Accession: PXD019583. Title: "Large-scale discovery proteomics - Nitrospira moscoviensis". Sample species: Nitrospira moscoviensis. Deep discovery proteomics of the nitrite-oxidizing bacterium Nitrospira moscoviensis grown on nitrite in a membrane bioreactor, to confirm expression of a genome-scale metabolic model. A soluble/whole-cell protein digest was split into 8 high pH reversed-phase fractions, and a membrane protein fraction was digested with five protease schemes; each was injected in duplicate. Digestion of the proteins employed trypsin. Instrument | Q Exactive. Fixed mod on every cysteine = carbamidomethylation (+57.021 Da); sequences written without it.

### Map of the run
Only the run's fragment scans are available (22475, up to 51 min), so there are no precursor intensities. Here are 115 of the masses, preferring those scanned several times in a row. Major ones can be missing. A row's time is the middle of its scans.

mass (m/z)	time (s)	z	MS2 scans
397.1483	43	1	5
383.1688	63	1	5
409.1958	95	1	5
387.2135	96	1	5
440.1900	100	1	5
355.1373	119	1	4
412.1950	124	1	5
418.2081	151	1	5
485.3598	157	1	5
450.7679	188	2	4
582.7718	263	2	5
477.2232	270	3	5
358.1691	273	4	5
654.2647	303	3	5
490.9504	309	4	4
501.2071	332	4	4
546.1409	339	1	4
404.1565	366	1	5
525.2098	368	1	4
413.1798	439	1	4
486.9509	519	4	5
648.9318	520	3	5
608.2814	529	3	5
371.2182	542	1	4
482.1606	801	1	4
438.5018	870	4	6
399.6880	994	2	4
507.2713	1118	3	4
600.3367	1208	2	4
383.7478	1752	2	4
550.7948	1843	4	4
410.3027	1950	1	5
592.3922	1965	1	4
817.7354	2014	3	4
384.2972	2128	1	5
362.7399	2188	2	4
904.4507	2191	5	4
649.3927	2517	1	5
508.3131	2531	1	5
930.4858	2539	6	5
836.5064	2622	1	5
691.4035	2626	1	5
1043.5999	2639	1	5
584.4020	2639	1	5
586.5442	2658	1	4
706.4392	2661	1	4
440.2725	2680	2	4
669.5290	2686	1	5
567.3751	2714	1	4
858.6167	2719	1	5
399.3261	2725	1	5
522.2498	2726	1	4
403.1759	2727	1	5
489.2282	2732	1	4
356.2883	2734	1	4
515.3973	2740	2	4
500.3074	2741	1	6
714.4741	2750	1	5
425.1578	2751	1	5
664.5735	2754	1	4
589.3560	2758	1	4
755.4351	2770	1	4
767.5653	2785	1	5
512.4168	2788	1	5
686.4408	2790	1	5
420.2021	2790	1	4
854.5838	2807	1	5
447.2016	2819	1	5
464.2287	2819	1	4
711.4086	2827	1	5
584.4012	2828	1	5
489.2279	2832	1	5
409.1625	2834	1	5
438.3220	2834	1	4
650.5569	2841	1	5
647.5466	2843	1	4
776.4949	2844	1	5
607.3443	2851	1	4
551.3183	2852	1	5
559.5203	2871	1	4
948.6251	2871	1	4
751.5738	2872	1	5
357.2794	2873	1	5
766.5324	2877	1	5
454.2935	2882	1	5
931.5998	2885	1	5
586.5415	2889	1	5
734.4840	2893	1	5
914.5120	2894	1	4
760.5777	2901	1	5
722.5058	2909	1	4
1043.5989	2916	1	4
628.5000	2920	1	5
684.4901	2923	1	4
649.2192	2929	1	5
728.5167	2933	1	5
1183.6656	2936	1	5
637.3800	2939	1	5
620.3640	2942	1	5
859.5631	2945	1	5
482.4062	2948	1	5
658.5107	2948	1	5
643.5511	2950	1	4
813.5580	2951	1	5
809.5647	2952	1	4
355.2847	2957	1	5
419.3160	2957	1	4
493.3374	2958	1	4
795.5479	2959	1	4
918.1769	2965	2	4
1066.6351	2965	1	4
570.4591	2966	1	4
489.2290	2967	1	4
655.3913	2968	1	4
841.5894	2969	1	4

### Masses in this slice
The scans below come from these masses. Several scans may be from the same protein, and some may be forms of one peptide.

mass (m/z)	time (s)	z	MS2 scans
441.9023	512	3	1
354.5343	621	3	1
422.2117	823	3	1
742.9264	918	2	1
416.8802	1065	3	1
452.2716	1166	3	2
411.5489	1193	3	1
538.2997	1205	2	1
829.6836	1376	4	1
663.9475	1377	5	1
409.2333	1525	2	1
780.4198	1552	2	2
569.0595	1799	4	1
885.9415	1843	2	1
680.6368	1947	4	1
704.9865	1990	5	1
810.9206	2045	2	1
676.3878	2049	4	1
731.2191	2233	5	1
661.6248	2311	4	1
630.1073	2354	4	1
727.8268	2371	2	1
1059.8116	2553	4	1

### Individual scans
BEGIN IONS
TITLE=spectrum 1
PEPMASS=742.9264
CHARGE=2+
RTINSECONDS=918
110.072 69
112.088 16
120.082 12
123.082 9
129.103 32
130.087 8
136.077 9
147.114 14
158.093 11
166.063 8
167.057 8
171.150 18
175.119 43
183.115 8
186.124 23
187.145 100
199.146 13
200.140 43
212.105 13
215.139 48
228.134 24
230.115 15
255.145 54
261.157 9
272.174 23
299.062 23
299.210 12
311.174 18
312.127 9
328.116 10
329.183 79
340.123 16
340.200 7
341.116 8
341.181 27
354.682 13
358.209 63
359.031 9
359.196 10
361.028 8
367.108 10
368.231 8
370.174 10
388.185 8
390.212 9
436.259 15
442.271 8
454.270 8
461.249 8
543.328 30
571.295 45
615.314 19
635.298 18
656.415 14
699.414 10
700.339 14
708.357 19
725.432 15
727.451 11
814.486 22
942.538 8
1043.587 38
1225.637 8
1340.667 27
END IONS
Best hit: TLNITQSAIGKPNK
Posterior probability: 0.99
Other possibilities: n/a
Source protein: Pyruvoyl-dependent arginine decarboxylase AaxB (pdaD, A0A0K2GIA2)
Peak assignments:
129.103 y(1)-H2O
130.087 y(1)-NH3
147.114 y(1)
187.145 a(2)
215.139 b(2)
261.157 y(2)
299.210 internal-IGK
311.174 b(3)-H2O
329.183 b(3)
340.200 y(3)-H2O
341.181 y(3)-NH3
358.209 y(3)
388.185 internal-TQSA
442.271 b(4)
543.328 y(5)
656.415 y(6)
727.451 y(7)
814.486 y(8)
942.538 b(9)
1043.587 y(10)

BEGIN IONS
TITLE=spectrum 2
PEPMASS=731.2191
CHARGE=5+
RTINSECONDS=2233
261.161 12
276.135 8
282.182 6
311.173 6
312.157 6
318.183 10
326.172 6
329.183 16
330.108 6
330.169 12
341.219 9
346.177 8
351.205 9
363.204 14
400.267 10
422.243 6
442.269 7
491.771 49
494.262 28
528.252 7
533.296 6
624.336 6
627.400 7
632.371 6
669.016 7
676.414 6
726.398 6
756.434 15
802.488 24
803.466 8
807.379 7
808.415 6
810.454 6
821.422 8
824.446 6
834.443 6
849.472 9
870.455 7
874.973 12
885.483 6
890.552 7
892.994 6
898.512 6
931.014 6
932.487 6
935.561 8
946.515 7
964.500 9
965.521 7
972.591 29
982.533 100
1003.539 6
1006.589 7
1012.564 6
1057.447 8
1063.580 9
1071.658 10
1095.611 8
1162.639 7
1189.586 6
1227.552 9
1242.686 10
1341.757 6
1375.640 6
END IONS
Best hit: TLNITQSAIGKPNKWTTVVALAVFIPEENLPKR picked at isotope +3
Posterior probability: 0.80
Other possibilities: TLNITQSAIGKPN(+0.98)KWTTVVALAVFIPEENLPKR picked at isotope +2, probability 0.05
The extra dalton could be deamidation or an isotope peak.
Source protein: Pyruvoyl-dependent arginine decarboxylase AaxB (pdaD, A0A0K2GIA2)
Peak assignments (best match):
311.173 b(3)-H2O
312.157 b(3)-NH3
318.183 internal-AVF
329.183 b(3)
341.219 internal-LNI
400.267 y(3)
442.269 b(4)
491.771 y(8)²⁺
627.400 y(5)
756.434 y(6)
885.483 y(7)
982.533 y(8)
1095.611 y(9)
1242.686 y(10)
1341.757 y(11)

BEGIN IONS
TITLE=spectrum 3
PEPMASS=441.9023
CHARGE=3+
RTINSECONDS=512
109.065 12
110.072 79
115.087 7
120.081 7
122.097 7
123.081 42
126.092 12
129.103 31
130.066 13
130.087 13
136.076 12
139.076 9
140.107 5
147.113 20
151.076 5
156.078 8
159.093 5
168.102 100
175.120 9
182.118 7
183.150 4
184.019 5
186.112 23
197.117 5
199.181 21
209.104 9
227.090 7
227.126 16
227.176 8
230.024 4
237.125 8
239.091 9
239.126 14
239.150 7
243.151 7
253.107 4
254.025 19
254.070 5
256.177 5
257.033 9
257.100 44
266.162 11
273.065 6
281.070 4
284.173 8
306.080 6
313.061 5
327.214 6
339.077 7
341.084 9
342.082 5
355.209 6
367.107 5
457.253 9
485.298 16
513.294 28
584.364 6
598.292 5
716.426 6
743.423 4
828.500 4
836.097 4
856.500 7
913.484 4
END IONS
Best hit: VRAWVNNEAHK
Posterior probability: 0.99
Other possibilities: n/a
Source protein: Putative Acriflavine resistance protein A (NITMOv2_2411, A0A0K2GCZ0)
Peak assignments:
110.072 imm H
129.103 y(1)-H2O
130.087 y(1)-NH3
147.113 y(1)
159.093 imm W
239.150 b(2)-NH3
256.177 b(2)
266.162 y(2)-H2O
284.173 y(2)
327.214 b(3)
355.209 y(3)
485.298 a(4)
513.294 b(4)
598.292 y(5)

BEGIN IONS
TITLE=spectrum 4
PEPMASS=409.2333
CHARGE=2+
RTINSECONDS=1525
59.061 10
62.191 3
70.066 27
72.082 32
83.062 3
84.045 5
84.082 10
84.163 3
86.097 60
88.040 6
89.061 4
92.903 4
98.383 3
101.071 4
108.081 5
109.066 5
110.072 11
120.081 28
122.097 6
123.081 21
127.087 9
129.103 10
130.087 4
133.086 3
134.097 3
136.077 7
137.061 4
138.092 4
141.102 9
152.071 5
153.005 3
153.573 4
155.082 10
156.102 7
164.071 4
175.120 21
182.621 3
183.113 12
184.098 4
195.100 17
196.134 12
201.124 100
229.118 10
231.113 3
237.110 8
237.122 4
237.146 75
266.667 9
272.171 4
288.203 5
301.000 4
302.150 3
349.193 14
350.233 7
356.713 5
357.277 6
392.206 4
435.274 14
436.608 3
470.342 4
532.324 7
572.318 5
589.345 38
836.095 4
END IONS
Best hit: DLGPFLR
Posterior probability: 0.98
Other possibilities: n/a
Source protein: Coproporphyrinogen III oxidase (hemY, A0A0K2G9A8)
Peak assignments:
70.066 imm P
86.097 imm L/I
88.040 a(1)
120.081 imm F
127.087 internal-GP-CO
155.082 internal-GP
175.120 y(1)
201.124 a(2)
229.118 b(2)
266.667 y(4)²⁺
288.203 y(2)
302.150 internal-GPF
435.274 y(3)
532.324 y(4)
572.318 y(5)-NH3
589.345 y(5)

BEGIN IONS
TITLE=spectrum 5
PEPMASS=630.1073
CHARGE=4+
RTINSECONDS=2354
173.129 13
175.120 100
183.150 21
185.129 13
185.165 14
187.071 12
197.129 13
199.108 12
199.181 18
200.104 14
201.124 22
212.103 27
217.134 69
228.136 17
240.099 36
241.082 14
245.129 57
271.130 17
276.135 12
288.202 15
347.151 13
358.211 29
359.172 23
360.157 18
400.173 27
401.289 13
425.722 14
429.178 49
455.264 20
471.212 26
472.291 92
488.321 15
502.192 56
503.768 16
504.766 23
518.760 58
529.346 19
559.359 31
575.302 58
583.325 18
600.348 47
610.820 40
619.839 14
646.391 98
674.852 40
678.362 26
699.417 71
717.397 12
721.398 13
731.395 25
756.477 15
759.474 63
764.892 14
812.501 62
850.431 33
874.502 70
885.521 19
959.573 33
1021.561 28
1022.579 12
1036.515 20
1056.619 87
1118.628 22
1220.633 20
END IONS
Best hit: HGRWAIEWLAQLPFLVQPTVR
Posterior probability: 0.99
Other possibilities: n/a
Source protein: Putative Universal stress protein UspA (NITMOv2_3819, A0A0K2GH77)
Peak assignments:
173.129 internal-TV-CO
175.120 y(1)
185.129 internal-AI
199.108 internal-PT
200.104 internal-AQ
201.124 internal-TV
217.134 internal-PF-CO
228.136 y(4)-NH3²⁺
245.129 internal-PF
358.211 y(3)-NH3
425.722 b(7)²⁺
455.264 y(4)-NH3
472.291 y(4)
518.760 b(8)²⁺
575.302 b(9)²⁺
583.325 y(5)-NH3
600.348 y(5)
610.820 b(10)²⁺
674.852 b(11)²⁺
699.417 y(6)
721.398 b(6)
731.395 b(12)²⁺
812.501 y(7)
850.431 b(7)
959.573 y(8)
1036.515 b(8)
1056.619 y(9)
1220.633 b(10)

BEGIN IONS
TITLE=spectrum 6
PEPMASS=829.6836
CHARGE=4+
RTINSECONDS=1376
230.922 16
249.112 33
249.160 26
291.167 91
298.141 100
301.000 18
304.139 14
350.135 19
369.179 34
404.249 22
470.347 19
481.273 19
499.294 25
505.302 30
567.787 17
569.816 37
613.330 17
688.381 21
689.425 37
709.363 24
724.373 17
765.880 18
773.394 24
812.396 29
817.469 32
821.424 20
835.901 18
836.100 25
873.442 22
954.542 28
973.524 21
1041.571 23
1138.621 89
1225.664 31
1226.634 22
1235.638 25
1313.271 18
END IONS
Best hit: KAPAEPDTHPRVETTVVDFSPSHQALTLSGK
Posterior probability: 0.90
Other possibilities: n/a
Source protein: Putative Acriflavine resistance protein A (NITMOv2_2411, A0A0K2GCZ0)
Peak assignments:
291.167 y(3)
298.141 internal-PAE
350.135 internal-DFS
369.179 internal-APAE
404.249 y(4)
505.302 y(5)
569.816 y(11)²⁺
613.330 y(12)²⁺
689.425 y(7)
709.363 b(7)
817.469 y(8)
836.100 y(23)³⁺
954.542 y(9)
1041.571 y(10)
1138.621 y(11)
1225.664 y(12)

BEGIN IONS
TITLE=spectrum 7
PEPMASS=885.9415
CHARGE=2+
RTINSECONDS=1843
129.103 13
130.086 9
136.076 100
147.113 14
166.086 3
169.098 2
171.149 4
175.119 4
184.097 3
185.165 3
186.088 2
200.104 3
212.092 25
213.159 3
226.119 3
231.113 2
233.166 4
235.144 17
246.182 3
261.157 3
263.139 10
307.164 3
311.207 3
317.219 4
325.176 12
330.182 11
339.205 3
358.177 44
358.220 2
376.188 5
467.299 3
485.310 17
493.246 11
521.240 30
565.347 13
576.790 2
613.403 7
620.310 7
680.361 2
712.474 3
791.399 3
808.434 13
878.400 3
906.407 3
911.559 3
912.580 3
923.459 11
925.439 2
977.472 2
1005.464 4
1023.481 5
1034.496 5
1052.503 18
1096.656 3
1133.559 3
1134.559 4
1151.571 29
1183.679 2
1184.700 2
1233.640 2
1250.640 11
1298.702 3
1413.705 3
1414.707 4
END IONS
Best hit: (-17.03)-QFVYVVEDQDRYVK
Posterior probability: 0.99
Other possibilities: n/a
Source protein: Putative Acriflavine resistance protein A (NITMOv2_2411, A0A0K2GCZ0)
Peak assignments:
129.103 y(1)-H2O
130.086 y(1)-NH3
136.076 imm Y
147.113 y(1)
231.113 a(2)
235.144 internal-VY-CO
246.182 y(2)
263.139 internal-VY
330.182 a(3)
358.177 b(3)
493.246 a(4)
521.240 b(4)
565.347 y(4)
620.310 b(5)
791.399 y(6)-NH3
808.434 y(6)
923.459 y(7)
1034.496 y(8)-H2O
1052.503 y(8)
1133.559 y(9)-H2O
1134.559 y(9)-H2O isotope
1151.571 y(9)
1250.640 y(10)
1413.705 y(11)
1414.707 y(11) isotope

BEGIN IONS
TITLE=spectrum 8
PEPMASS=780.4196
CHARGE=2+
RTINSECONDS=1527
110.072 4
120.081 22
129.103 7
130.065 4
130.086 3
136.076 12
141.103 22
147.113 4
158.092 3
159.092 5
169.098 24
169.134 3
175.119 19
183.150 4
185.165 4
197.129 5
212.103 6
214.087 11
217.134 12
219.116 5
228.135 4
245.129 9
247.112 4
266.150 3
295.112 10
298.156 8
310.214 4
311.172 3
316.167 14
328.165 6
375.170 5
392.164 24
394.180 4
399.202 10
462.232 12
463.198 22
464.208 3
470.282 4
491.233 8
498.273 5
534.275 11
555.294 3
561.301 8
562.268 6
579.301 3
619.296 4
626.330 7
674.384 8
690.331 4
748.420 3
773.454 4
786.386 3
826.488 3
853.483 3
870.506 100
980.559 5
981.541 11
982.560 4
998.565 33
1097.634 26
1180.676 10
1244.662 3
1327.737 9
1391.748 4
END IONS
Best hit: APFM(+15.99)VQPVIVGTER
Posterior probability: 0.99
Other possibilities: n/a
Source protein: Putative Universal stress protein UspA (NITMOv2_3819, A0A0K2GH77)
Peak assignments:
120.081 imm F
141.103 a(2)
158.092 y(1)-NH3
169.098 b(2)
169.134 internal-PV-CO
175.119 y(1)
197.129 internal-PV
217.134 internal-PF-CO
219.116 internal-M(+15.99)V-CO
228.135 internal-VQ
245.129 internal-PF
247.112 internal-M(+15.99)V
295.112 internal-FM(+15.99)
298.156 b(3)-H2O
310.214 internal-PVI
316.167 b(3)
375.170 internal-M(+15.99)VQ
392.164 internal-PFM(+15.99)
394.180 internal-FM(+15.99)V
399.202 b(4)-CH4SO
462.232 y(4)
463.198 b(4)
491.233 internal-PFM(+15.99)V
498.273 b(5)-CH4SO
534.275 a(5)
561.301 y(5)
562.268 b(5)
619.296 internal-PFM(+15.99)VQ
626.330 b(6)-CH4SO
674.384 y(6)
690.331 b(6)
748.420 prec-CH4SO²⁺
773.454 y(7)
853.483 y(8)-NH3
870.506 y(8)
980.559 y(9)-H2O
998.565 y(9)
1097.634 y(10)
1180.676 y(11)-CH4SO
1244.662 y(11)
1327.737 y(12)-CH4SO
1391.748 y(12)

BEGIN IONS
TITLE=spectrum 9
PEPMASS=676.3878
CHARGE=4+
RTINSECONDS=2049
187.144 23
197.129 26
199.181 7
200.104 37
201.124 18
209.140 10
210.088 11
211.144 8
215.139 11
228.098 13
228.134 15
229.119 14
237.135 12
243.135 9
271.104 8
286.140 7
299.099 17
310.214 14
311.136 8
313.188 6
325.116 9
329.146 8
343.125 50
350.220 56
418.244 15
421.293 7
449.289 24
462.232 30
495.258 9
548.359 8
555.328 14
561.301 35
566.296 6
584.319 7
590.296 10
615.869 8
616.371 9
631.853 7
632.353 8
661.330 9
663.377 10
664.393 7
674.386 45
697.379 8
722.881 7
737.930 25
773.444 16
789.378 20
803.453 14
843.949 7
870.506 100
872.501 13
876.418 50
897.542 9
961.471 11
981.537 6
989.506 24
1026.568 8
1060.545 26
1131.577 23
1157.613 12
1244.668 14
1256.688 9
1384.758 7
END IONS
Relative to scan 8, this peptide measures about 1142.70 Da heavier. Recurring here: scan 8's y(4), y(5), y(6), y(7) and y(8).
Best hit: VLHVVDVAGLRAPFMVQPVIVGTER
Posterior probability: 0.99
Other possibilities: n/a
Source protein: Putative Universal stress protein UspA (NITMOv2_3819, A0A0K2GH77)
Peak assignments:
228.134 internal-VAG
286.140 internal-DVA
310.214 internal-PVI
350.220 b(3)
421.293 a(4)
449.289 b(4)
462.232 y(4)
548.359 b(5)
561.301 y(5)
615.869 b(12)²⁺
616.371 b(12)²⁺ isotope
663.377 b(6)
664.393 b(13)²⁺
674.386 y(6)
737.930 b(14)²⁺
773.444 y(7)
803.453 b(15)²⁺
870.506 y(8)
872.501 b(9)-H2O
981.537 y(9)-NH3

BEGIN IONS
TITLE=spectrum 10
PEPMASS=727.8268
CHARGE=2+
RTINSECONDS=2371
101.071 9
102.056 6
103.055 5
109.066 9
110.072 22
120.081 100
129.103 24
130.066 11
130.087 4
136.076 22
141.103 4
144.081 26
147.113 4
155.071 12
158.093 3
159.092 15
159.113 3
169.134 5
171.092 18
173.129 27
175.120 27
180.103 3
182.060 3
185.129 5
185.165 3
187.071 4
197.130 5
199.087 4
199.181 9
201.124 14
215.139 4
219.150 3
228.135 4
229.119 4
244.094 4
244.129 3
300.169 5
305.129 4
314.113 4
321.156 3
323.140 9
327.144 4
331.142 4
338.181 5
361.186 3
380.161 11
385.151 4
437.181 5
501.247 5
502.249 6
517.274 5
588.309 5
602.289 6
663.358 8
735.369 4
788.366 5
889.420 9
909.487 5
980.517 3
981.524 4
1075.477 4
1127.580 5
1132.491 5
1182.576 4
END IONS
Best hit: (+27.99)-FFGGETWTYYR
Posterior probability: 0.85
Other possibilities: n/a
Source protein: Lipoprotein (NITMOv2_0409, A0A0K2G7D5)
Peak assignments:
102.056 imm E
120.081 imm F
136.076 imm Y
158.093 y(1)-NH3
159.092 imm W
175.120 y(1)
187.071 internal-GE
244.094 internal-GGE
305.129 b(2)-H2O
321.156 y(2)-NH3
323.140 b(2)
338.181 y(2)
380.161 b(3)
437.181 b(4)
501.247 y(3)
602.289 y(4)
788.366 y(5)
889.420 y(6)
1075.477 y(8)
1132.491 y(9)

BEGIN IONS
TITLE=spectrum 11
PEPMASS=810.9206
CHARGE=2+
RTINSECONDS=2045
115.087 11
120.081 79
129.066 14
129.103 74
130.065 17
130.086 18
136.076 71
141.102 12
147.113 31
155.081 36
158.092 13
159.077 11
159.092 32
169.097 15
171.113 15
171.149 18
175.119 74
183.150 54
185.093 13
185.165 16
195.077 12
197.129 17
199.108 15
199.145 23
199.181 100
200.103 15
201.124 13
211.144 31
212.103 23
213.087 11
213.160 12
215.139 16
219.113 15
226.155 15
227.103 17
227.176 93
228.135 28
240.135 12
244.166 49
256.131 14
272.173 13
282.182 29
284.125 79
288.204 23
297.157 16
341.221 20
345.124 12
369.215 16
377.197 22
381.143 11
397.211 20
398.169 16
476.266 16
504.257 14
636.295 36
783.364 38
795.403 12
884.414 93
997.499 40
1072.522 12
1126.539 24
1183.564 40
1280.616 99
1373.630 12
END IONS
Best hit: LLNPGEITFCVMAR
Posterior probability: 0.99
Other possibilities: n/a
Source protein: Pyruvoyl-dependent arginine decarboxylase AaxB (pdaD, A0A0K2GIA2)
Peak assignments:
120.081 imm F
155.081 internal-PG
158.092 y(1)-NH3
175.119 y(1)
197.129 internal-IT-H2O
199.181 a(2)
212.103 internal-NP
215.139 internal-IT
227.176 b(2)
228.135 internal-LN
284.125 internal-PGE
341.221 b(3)
377.197 y(3)
397.211 internal-PGEI
398.169 internal-NPGE
476.266 y(4)
636.295 y(5)
783.364 y(6)
884.414 y(7)
997.499 y(8)
1126.539 y(9)
1183.564 y(10)
1280.616 y(11)

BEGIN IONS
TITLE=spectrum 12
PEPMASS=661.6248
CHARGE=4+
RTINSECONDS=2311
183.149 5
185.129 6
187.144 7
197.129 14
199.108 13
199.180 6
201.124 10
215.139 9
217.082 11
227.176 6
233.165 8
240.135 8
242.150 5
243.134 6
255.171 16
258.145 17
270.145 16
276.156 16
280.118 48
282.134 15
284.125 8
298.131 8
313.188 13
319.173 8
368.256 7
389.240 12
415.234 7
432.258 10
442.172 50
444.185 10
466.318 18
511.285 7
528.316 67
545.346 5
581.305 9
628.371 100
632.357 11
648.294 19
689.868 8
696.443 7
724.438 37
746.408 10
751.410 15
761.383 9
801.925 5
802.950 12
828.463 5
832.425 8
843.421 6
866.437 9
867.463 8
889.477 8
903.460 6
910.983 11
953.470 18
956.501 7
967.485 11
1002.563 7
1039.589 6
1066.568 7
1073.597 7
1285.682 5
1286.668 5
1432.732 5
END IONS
Best hit: KQTGLPVVSEILDTRDIELFLEK
Posterior probability: 0.99
Other possibilities: n/a
Source protein: Phospho-2-dehydro-3-deoxyheptonate aldolase (aroF, A0A0K2G860)
Peak assignments:
240.135 b(2)-NH3
258.145 y(2)-H2O
276.156 y(2)
313.188 b(6)²⁺
389.240 y(3)
415.234 b(4)
511.285 b(5)-NH3
528.316 b(5)
632.357 y(10)²⁺
689.868 y(11)²⁺
696.443 a(7)
724.438 b(7)
746.408 y(12)²⁺
802.950 y(13)²⁺
867.463 y(14)²⁺
910.983 y(15)²⁺
1039.589 b(10)

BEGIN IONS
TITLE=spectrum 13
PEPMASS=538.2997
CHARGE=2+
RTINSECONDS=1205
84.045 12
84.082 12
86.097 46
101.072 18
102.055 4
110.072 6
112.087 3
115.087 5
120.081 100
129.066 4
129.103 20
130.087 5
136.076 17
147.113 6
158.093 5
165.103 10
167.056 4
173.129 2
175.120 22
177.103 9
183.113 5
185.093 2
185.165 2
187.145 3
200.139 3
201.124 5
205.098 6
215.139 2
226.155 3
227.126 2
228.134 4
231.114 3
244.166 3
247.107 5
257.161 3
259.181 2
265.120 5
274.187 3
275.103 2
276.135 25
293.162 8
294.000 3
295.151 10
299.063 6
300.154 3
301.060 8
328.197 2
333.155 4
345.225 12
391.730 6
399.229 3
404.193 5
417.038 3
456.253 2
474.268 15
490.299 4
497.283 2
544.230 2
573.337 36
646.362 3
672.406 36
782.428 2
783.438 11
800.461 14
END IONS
Best hit: AGFQVVEAVR
Posterior probability: 0.99
Other possibilities: n/a
Source protein: Putative Universal stress protein UspA (NITMOv2_3819, A0A0K2GH77)
Peak assignments:
84.045 imm E-H2O
101.072 a(2)
102.055 imm E
112.087 imm R-NH3
120.081 imm F
129.066 b(2)
158.093 y(1)-NH3
175.120 y(1)
177.103 internal-GF-CO
200.139 internal-QV-CO
205.098 internal-GF
228.134 internal-QV
257.161 y(2)-NH3
274.187 y(2)
276.135 b(3)
300.154 internal-VEA
328.197 y(3)-NH3
333.155 internal-GFQ
345.225 y(3)
391.730 y(7)-H2O²⁺
404.193 b(4)
456.253 y(4)-H2O
474.268 y(4)
573.337 y(5)
672.406 y(6)
783.438 y(7)-NH3
800.461 y(7)

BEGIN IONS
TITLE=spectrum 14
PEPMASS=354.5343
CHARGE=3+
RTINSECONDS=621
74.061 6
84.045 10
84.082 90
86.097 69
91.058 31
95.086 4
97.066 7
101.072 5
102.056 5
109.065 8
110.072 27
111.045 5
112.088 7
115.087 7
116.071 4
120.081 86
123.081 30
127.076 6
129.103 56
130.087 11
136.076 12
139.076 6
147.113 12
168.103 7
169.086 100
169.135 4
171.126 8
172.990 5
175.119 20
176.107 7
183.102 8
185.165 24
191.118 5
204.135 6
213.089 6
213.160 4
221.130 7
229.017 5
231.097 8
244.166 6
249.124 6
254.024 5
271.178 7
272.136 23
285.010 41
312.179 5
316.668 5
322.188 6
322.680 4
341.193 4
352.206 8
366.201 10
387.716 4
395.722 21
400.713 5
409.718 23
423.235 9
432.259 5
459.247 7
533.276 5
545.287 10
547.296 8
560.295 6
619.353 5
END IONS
Best hit: KKVYCVHK
Posterior probability: 0.45
Other possibilities: n/a
Source protein: Isocitrate dehydrogenase [NAD] catalytic subunit 5, mitochondrial (IDH, A0A0K2GFJ5), if the peptide is right
Peak assignments:
74.061 y(1)²⁺
84.082 imm K-NH3
110.072 imm H
129.103 b(2)²⁺
130.087 y(1)-NH3
136.076 imm Y
147.113 y(1)
272.136 y(4)²⁺

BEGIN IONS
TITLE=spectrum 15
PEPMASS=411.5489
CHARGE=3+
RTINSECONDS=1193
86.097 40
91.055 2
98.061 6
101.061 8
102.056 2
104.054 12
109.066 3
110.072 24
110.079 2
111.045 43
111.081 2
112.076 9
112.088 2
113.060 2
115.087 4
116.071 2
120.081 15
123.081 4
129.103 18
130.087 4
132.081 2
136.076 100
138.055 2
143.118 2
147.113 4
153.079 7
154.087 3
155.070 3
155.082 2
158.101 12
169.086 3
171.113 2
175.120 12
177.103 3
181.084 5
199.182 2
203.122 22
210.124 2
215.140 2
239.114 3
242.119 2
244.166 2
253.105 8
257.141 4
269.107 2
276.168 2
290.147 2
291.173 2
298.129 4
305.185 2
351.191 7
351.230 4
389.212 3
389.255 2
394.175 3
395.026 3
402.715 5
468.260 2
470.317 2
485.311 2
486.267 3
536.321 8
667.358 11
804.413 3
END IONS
Best hit: MVPTHMFLTR
Posterior probability: 0.99
Other possibilities: n/a
Source protein: Pyruvoyl-dependent arginine decarboxylase AaxB (pdaD, A0A0K2GIA2)
Peak assignments:
86.097 imm L/I
104.054 imm M
110.072 imm H
112.088 imm R-NH3
120.081 imm F
175.120 y(1)
203.122 a(2)
276.168 y(2)
389.255 y(3)
402.715 y(6)²⁺
536.321 y(4)
667.358 y(5)

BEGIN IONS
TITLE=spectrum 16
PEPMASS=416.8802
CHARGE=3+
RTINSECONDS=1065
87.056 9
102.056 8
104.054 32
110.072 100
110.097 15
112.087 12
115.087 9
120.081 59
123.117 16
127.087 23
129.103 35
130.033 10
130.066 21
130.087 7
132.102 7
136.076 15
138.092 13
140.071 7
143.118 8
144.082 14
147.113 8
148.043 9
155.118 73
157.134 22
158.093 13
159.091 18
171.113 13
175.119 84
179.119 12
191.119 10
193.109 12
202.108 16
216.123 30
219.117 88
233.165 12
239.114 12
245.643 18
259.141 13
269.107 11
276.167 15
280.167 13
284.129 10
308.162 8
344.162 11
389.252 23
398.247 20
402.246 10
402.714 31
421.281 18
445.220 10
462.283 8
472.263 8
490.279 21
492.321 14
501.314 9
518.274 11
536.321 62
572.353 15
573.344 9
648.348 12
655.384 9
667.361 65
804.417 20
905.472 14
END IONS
Relative to scan 15, this peptide measures about 15.99 Da heavier. Recurring here: scan 15's y(1), y(2), y(3), y(4), y(5) and y(6)²⁺.
Best hit: M(+15.99)VPTHMFLTR
Posterior probability: 0.99
Other possibilities: n/a
Source protein: Pyruvoyl-dependent arginine decarboxylase AaxB (pdaD, A0A0K2GIA2)
Peak assignments:
104.054 imm M
110.072 imm H
112.087 imm R-NH3
120.081 imm F
158.093 y(1)-NH3
175.119 y(1)
219.117 a(2)
239.114 internal-TH
259.141 y(2)-NH3
269.107 internal-HM
276.167 y(2)
280.167 b(3)-CH4SO
344.162 b(3)
389.252 y(3)
402.714 y(6)²⁺
518.274 b(5)-CH4SO
536.321 y(4)
667.361 y(5)
804.417 y(6)
905.472 y(7)

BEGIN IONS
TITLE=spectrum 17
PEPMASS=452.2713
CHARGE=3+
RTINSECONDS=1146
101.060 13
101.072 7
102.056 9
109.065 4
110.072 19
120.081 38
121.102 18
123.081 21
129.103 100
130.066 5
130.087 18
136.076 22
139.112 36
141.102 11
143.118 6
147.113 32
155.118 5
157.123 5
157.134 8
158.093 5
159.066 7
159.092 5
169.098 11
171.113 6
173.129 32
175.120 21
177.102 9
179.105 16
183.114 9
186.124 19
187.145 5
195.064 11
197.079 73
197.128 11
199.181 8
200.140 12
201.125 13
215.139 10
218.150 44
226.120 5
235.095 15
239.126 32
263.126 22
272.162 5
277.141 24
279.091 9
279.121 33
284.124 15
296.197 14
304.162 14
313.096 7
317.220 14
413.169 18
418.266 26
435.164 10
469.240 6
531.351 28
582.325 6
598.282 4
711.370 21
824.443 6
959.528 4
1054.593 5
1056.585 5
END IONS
Best hit: LGKPADEILTVAK
Posterior probability: 0.99
Other possibilities: n/a
Source protein: Putative Universal stress protein UspA (NITMOv2_3819, A0A0K2GH77)
Peak assignments:
102.056 imm E
129.103 y(1)-H2O
130.087 y(1)-NH3
141.102 b(3)-H2O²⁺
143.118 a(2)
147.113 y(1)
171.113 b(2)
200.140 y(2)-H2O
201.125 y(2)-NH3
218.150 y(2)
272.162 internal-TVA
284.124 internal-PAD
317.220 y(3)
413.169 internal-PADE
418.266 y(4)
531.351 y(5)
582.325 b(6)
711.370 b(7)
824.443 b(8)
959.528 y(9)
1056.585 y(10)

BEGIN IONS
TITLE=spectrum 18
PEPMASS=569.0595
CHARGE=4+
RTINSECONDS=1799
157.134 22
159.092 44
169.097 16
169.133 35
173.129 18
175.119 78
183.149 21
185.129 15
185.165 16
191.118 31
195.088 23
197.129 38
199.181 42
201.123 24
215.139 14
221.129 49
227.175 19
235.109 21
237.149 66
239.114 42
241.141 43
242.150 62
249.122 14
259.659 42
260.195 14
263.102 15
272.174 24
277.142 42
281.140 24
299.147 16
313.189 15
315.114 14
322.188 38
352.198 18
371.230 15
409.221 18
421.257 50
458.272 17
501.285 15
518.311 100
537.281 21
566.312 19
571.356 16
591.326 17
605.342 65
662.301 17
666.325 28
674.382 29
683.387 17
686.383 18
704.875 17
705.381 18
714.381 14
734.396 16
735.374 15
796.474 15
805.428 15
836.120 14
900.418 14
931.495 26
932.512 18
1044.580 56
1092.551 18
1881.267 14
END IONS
Best hit: TFGRVDAALLHGTSLESPVFR
Posterior probability: 0.99
Other possibilities: n/a
Source protein: Cytochrome c-552/4 domain-containing protein (NITMOv2_3615, A0A0K2GHB7)
Peak assignments:
175.119 y(1)
221.129 a(2)
249.122 b(2)
259.659 y(4)²⁺
322.188 y(2)
409.221 internal-LHGT
421.257 y(3)
501.285 y(4)-NH3
518.311 y(4)
591.326 b(11)²⁺
605.342 y(5)
704.875 b(14)-H2O²⁺
705.381 b(14)-H2O²⁺ isotope
931.495 b(9)
1044.580 b(10)

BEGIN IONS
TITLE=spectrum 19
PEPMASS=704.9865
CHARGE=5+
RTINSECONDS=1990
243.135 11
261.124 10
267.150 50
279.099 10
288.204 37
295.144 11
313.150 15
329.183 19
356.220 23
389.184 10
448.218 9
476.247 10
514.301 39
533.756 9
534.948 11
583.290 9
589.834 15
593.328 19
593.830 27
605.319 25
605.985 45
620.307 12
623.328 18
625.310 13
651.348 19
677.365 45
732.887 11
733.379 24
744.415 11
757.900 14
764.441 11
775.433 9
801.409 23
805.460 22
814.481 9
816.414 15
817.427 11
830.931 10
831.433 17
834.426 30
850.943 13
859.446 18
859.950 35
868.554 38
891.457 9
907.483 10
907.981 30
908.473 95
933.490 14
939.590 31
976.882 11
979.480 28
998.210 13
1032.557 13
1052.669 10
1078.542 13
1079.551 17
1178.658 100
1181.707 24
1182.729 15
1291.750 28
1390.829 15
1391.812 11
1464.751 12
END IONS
Best hit: TINPTPGGPDREPLM(+15.99)VTVVHVLPYLKYPELR picked at isotope +3
Posterior probability: 0.90
Other possibilities: n/a
Source protein: Putative Universal stress protein UspA (NITMOv2_3819, A0A0K2GH77)
Peak assignments:
288.204 y(2)
313.150 internal-NPT
329.183 b(3)
514.301 y(4)
589.834 y(9)²⁺
677.365 y(5)
764.441 y(12)²⁺
805.460 y(6)
817.427 b(9)-H2O
1178.658 y(9)
1291.750 y(10)

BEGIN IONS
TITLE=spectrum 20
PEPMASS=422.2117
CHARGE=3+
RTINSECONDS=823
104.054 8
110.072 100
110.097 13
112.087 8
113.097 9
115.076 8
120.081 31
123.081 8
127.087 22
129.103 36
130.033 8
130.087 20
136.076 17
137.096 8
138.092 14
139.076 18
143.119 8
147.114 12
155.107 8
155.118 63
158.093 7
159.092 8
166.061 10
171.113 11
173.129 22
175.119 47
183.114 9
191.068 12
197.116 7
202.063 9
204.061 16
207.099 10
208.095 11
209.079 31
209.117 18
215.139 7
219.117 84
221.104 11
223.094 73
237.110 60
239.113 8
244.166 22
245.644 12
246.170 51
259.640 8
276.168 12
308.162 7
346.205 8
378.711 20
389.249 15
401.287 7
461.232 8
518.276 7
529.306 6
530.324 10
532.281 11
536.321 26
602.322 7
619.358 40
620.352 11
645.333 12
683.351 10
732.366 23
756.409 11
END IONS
Against scan 16, the neutral mass is about 15.99 Da heavier. Shared peaks include that scan's y(1), y(2), y(3) and y(4). Shifted by that mass: scan 16's y(5) to 683.351.
Best hit: M(+15.99)VPTHM(+15.99)FLTR
Posterior probability: 0.99
Other possibilities: n/a
Source protein: Pyruvoyl-dependent arginine decarboxylase AaxB (pdaD, A0A0K2GIA2)
Peak assignments:
104.054 imm M
110.072 imm H
112.087 imm R-NH3
120.081 imm F
158.093 y(1)-NH3
175.119 y(1)
183.114 b(2)-CH4SO
219.117 a(2)
276.168 y(2)
389.249 y(3)
461.232 y(7)²⁺
536.321 y(4)
619.358 y(5)-CH4SO
683.351 y(5)

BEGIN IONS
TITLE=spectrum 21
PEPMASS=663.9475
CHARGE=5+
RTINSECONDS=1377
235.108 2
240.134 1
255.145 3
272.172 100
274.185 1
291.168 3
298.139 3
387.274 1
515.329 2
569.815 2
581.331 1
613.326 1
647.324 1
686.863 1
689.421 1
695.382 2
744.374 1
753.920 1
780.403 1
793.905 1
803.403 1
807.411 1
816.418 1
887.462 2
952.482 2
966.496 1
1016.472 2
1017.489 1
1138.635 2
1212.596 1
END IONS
Same neutral mass as scan 6, in a different charge state and at about the same time. Shared peaks include that scan's y(3), y(7), y(11), y(11)²⁺ and y(12)²⁺.
Best hit: KAPAEPDTHPRVETTVVDFSPSHQALTLSGK
Posterior probability: 0.60
Other possibilities: n/a
Source protein: Putative Acriflavine resistance protein A (NITMOv2_2411, A0A0K2GCZ0), if the peptide is right
Peak assignments:
240.134 b(5)-H2O²⁺
291.168 y(3)
569.815 y(11)²⁺
613.326 y(12)²⁺
686.863 y(13)²⁺
689.421 y(7)
744.374 y(14)²⁺
793.905 y(15)²⁺
807.411 b(15)-NH3²⁺
1138.635 y(11)

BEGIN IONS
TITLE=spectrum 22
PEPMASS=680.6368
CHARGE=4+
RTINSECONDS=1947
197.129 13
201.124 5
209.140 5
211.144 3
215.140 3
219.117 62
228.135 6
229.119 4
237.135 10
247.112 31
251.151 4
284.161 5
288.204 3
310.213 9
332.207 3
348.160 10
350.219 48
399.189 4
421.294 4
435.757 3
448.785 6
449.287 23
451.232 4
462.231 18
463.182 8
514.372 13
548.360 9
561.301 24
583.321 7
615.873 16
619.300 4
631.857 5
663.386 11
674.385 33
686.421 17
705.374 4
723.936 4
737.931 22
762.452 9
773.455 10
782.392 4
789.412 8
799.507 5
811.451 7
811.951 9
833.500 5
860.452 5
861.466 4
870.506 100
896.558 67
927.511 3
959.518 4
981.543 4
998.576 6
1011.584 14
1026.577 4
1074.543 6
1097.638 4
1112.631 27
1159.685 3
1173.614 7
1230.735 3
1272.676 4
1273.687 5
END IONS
Best hit: VLHVVDVAGLRAPFM(+15.99)VQPVIVGTER picked at isotope +1
Posterior probability: 0.99
Other possibilities: n/a
Source protein: Putative Universal stress protein UspA (NITMOv2_3819, A0A0K2GH77)
Peak assignments:
197.129 internal-PV
209.140 internal-HV-CO
219.117 internal-M(+15.99)V-CO
228.135 internal-VQ
237.135 internal-HV
247.112 internal-M(+15.99)V
251.151 internal-LH
310.213 internal-PVI
332.207 b(3)-H2O
350.219 b(3)
421.294 a(4)
435.757 y(8)²⁺
449.287 b(4)
451.232 internal-HVVD
462.231 y(4)
548.360 b(5)
561.301 y(5)
615.873 b(12)²⁺
663.386 b(6)
674.385 y(6)
737.931 b(14)²⁺
762.452 b(7)
773.455 y(7)
811.451 b(15)²⁺
811.951 b(15)²⁺ isotope
833.500 b(8)
870.506 y(8)
981.543 y(9)-NH3
998.576 y(9)
1097.638 y(10)
1230.735 b(12)

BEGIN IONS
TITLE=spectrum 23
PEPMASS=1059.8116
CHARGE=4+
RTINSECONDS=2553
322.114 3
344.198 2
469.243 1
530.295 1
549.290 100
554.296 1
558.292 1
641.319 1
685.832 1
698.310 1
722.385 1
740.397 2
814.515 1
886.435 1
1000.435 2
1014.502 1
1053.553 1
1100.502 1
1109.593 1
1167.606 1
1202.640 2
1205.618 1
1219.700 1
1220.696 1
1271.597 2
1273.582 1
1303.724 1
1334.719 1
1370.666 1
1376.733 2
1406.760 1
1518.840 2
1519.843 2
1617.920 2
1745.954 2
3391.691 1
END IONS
Best hit: AVTPGQSVGGDSSQVLFTVADLDMLQVLADLYERDLALVK picked at isotope +2
Posterior probability: 0.90
Other possibilities: n/a
Source protein: Putative Acriflavine resistance protein A (NITMOv2_2411, A0A0K2GCZ0)
Peak assignments:
554.296 b(6)
641.319 b(7)
722.385 b(8)-H2O
740.397 b(8)
814.515 y(7)
1109.593 y(19)²⁺
1202.640 y(21)²⁺
1219.700 y(10)
1220.696 y(10) isotope
1271.597 b(14)
1334.719 y(11)
1370.666 b(15)
1518.840 y(13)
1519.843 y(13) isotope
1617.920 y(14)
1745.954 y(15)

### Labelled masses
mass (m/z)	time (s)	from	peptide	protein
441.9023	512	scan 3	VRAWVNNEAHK	Putative Acriflavine resistance protein A (A0A0K2GCZ0)
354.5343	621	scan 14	KKVYCVHK (only a guess)	IDH, if the peptide is right
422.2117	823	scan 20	M(+15.99)VPTHM(+15.99)FLTR	pdaD
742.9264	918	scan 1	TLNITQSAIGKPNK	pdaD
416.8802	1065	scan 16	M(+15.99)VPTHMFLTR	pdaD
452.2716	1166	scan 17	LGKPADEILTVAK	Putative Universal stress protein UspA (A0A0K2GH77)
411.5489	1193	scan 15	MVPTHMFLTR	pdaD
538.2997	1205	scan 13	AGFQVVEAVR	Putative Universal stress protein UspA (A0A0K2GH77)
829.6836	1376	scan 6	KAPAEPDTHPRVETTVVDFSPSHQALTLSGK	Putative Acriflavine resistance protein A (A0A0K2GCZ0)
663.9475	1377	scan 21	KAPAEPDTHPRVETTVVDFSPSHQALTLSGK (uncertain)	Putative Acriflavine resistance protein A (A0A0K2GCZ0), if the peptide is right
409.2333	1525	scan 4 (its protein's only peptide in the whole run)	DLGPFLR	hemY (rests on one peptide)
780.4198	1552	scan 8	APFM(+15.99)VQPVIVGTER	Putative Universal stress protein UspA (A0A0K2GH77)
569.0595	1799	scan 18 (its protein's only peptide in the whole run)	TFGRVDAALLHGTSLESPVFR	Cytochrome c-552/4 domain-containing protein (A0A0K2GHB7) (rests on one peptide)
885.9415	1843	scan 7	(-17.03)-QFVYVVEDQDRYVK	Putative Acriflavine resistance protein A (A0A0K2GCZ0)
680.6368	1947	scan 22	VLHVVDVAGLRAPFM(+15.99)VQPVIVGTER picked at isotope +1	Putative Universal stress protein UspA (A0A0K2GH77)
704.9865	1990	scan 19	TINPTPGGPDREPLM(+15.99)VTVVHVLPYLKYPELR picked at isotope +3	Putative Universal stress protein UspA (A0A0K2GH77)
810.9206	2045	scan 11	LLNPGEITFCVMAR	pdaD
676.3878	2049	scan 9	VLHVVDVAGLRAPFMVQPVIVGTER	Putative Universal stress protein UspA (A0A0K2GH77)
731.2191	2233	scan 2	TLNITQSAIGKPNKWTTVVALAVFIPEENLPKR picked at isotope +3 (uncertain)	pdaD
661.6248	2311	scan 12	KQTGLPVVSEILDTRDIELFLEK	aroF
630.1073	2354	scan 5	HGRWAIEWLAQLPFLVQPTVR	Putative Universal stress protein UspA (A0A0K2GH77)
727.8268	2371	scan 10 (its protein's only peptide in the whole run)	(+27.99)-FFGGETWTYYR	Lipoprotein (A0A0K2G7D5) (rests on one peptide)
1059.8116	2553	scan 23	AVTPGQSVGGDSSQVLFTVADLDMLQVLADLYERDLALVK picked at isotope +2	Putative Acriflavine resistance protein A (A0A0K2GCZ0)

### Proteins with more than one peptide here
- Scans 1, 2, 11, 15, 16 and 20: 4 peptides of Pyruvoyl-dependent arginine decarboxylase AaxB (pdaD, A0A0K2GIA2). These scans cover residues 1-10, 58-71 and 154-186 of its 189 residues.
- Scans 3, 6, 7 and 23: 4 peptides of Putative Acriflavine resistance protein A (NITMOv2_2411, A0A0K2GCZ0). These scans cover residues 48-78, 218-257, 294-304 and 338-351 of its 392 residues. Scan 21 may belong here too.
- Scans 5, 8, 9, 13, 17, 19 and 22: 6 peptides of Putative Universal stress protein UspA (NITMOv2_3819, A0A0K2GH77). These scans cover residues 12-57, 175-205 and 222-244 of its 285 residues.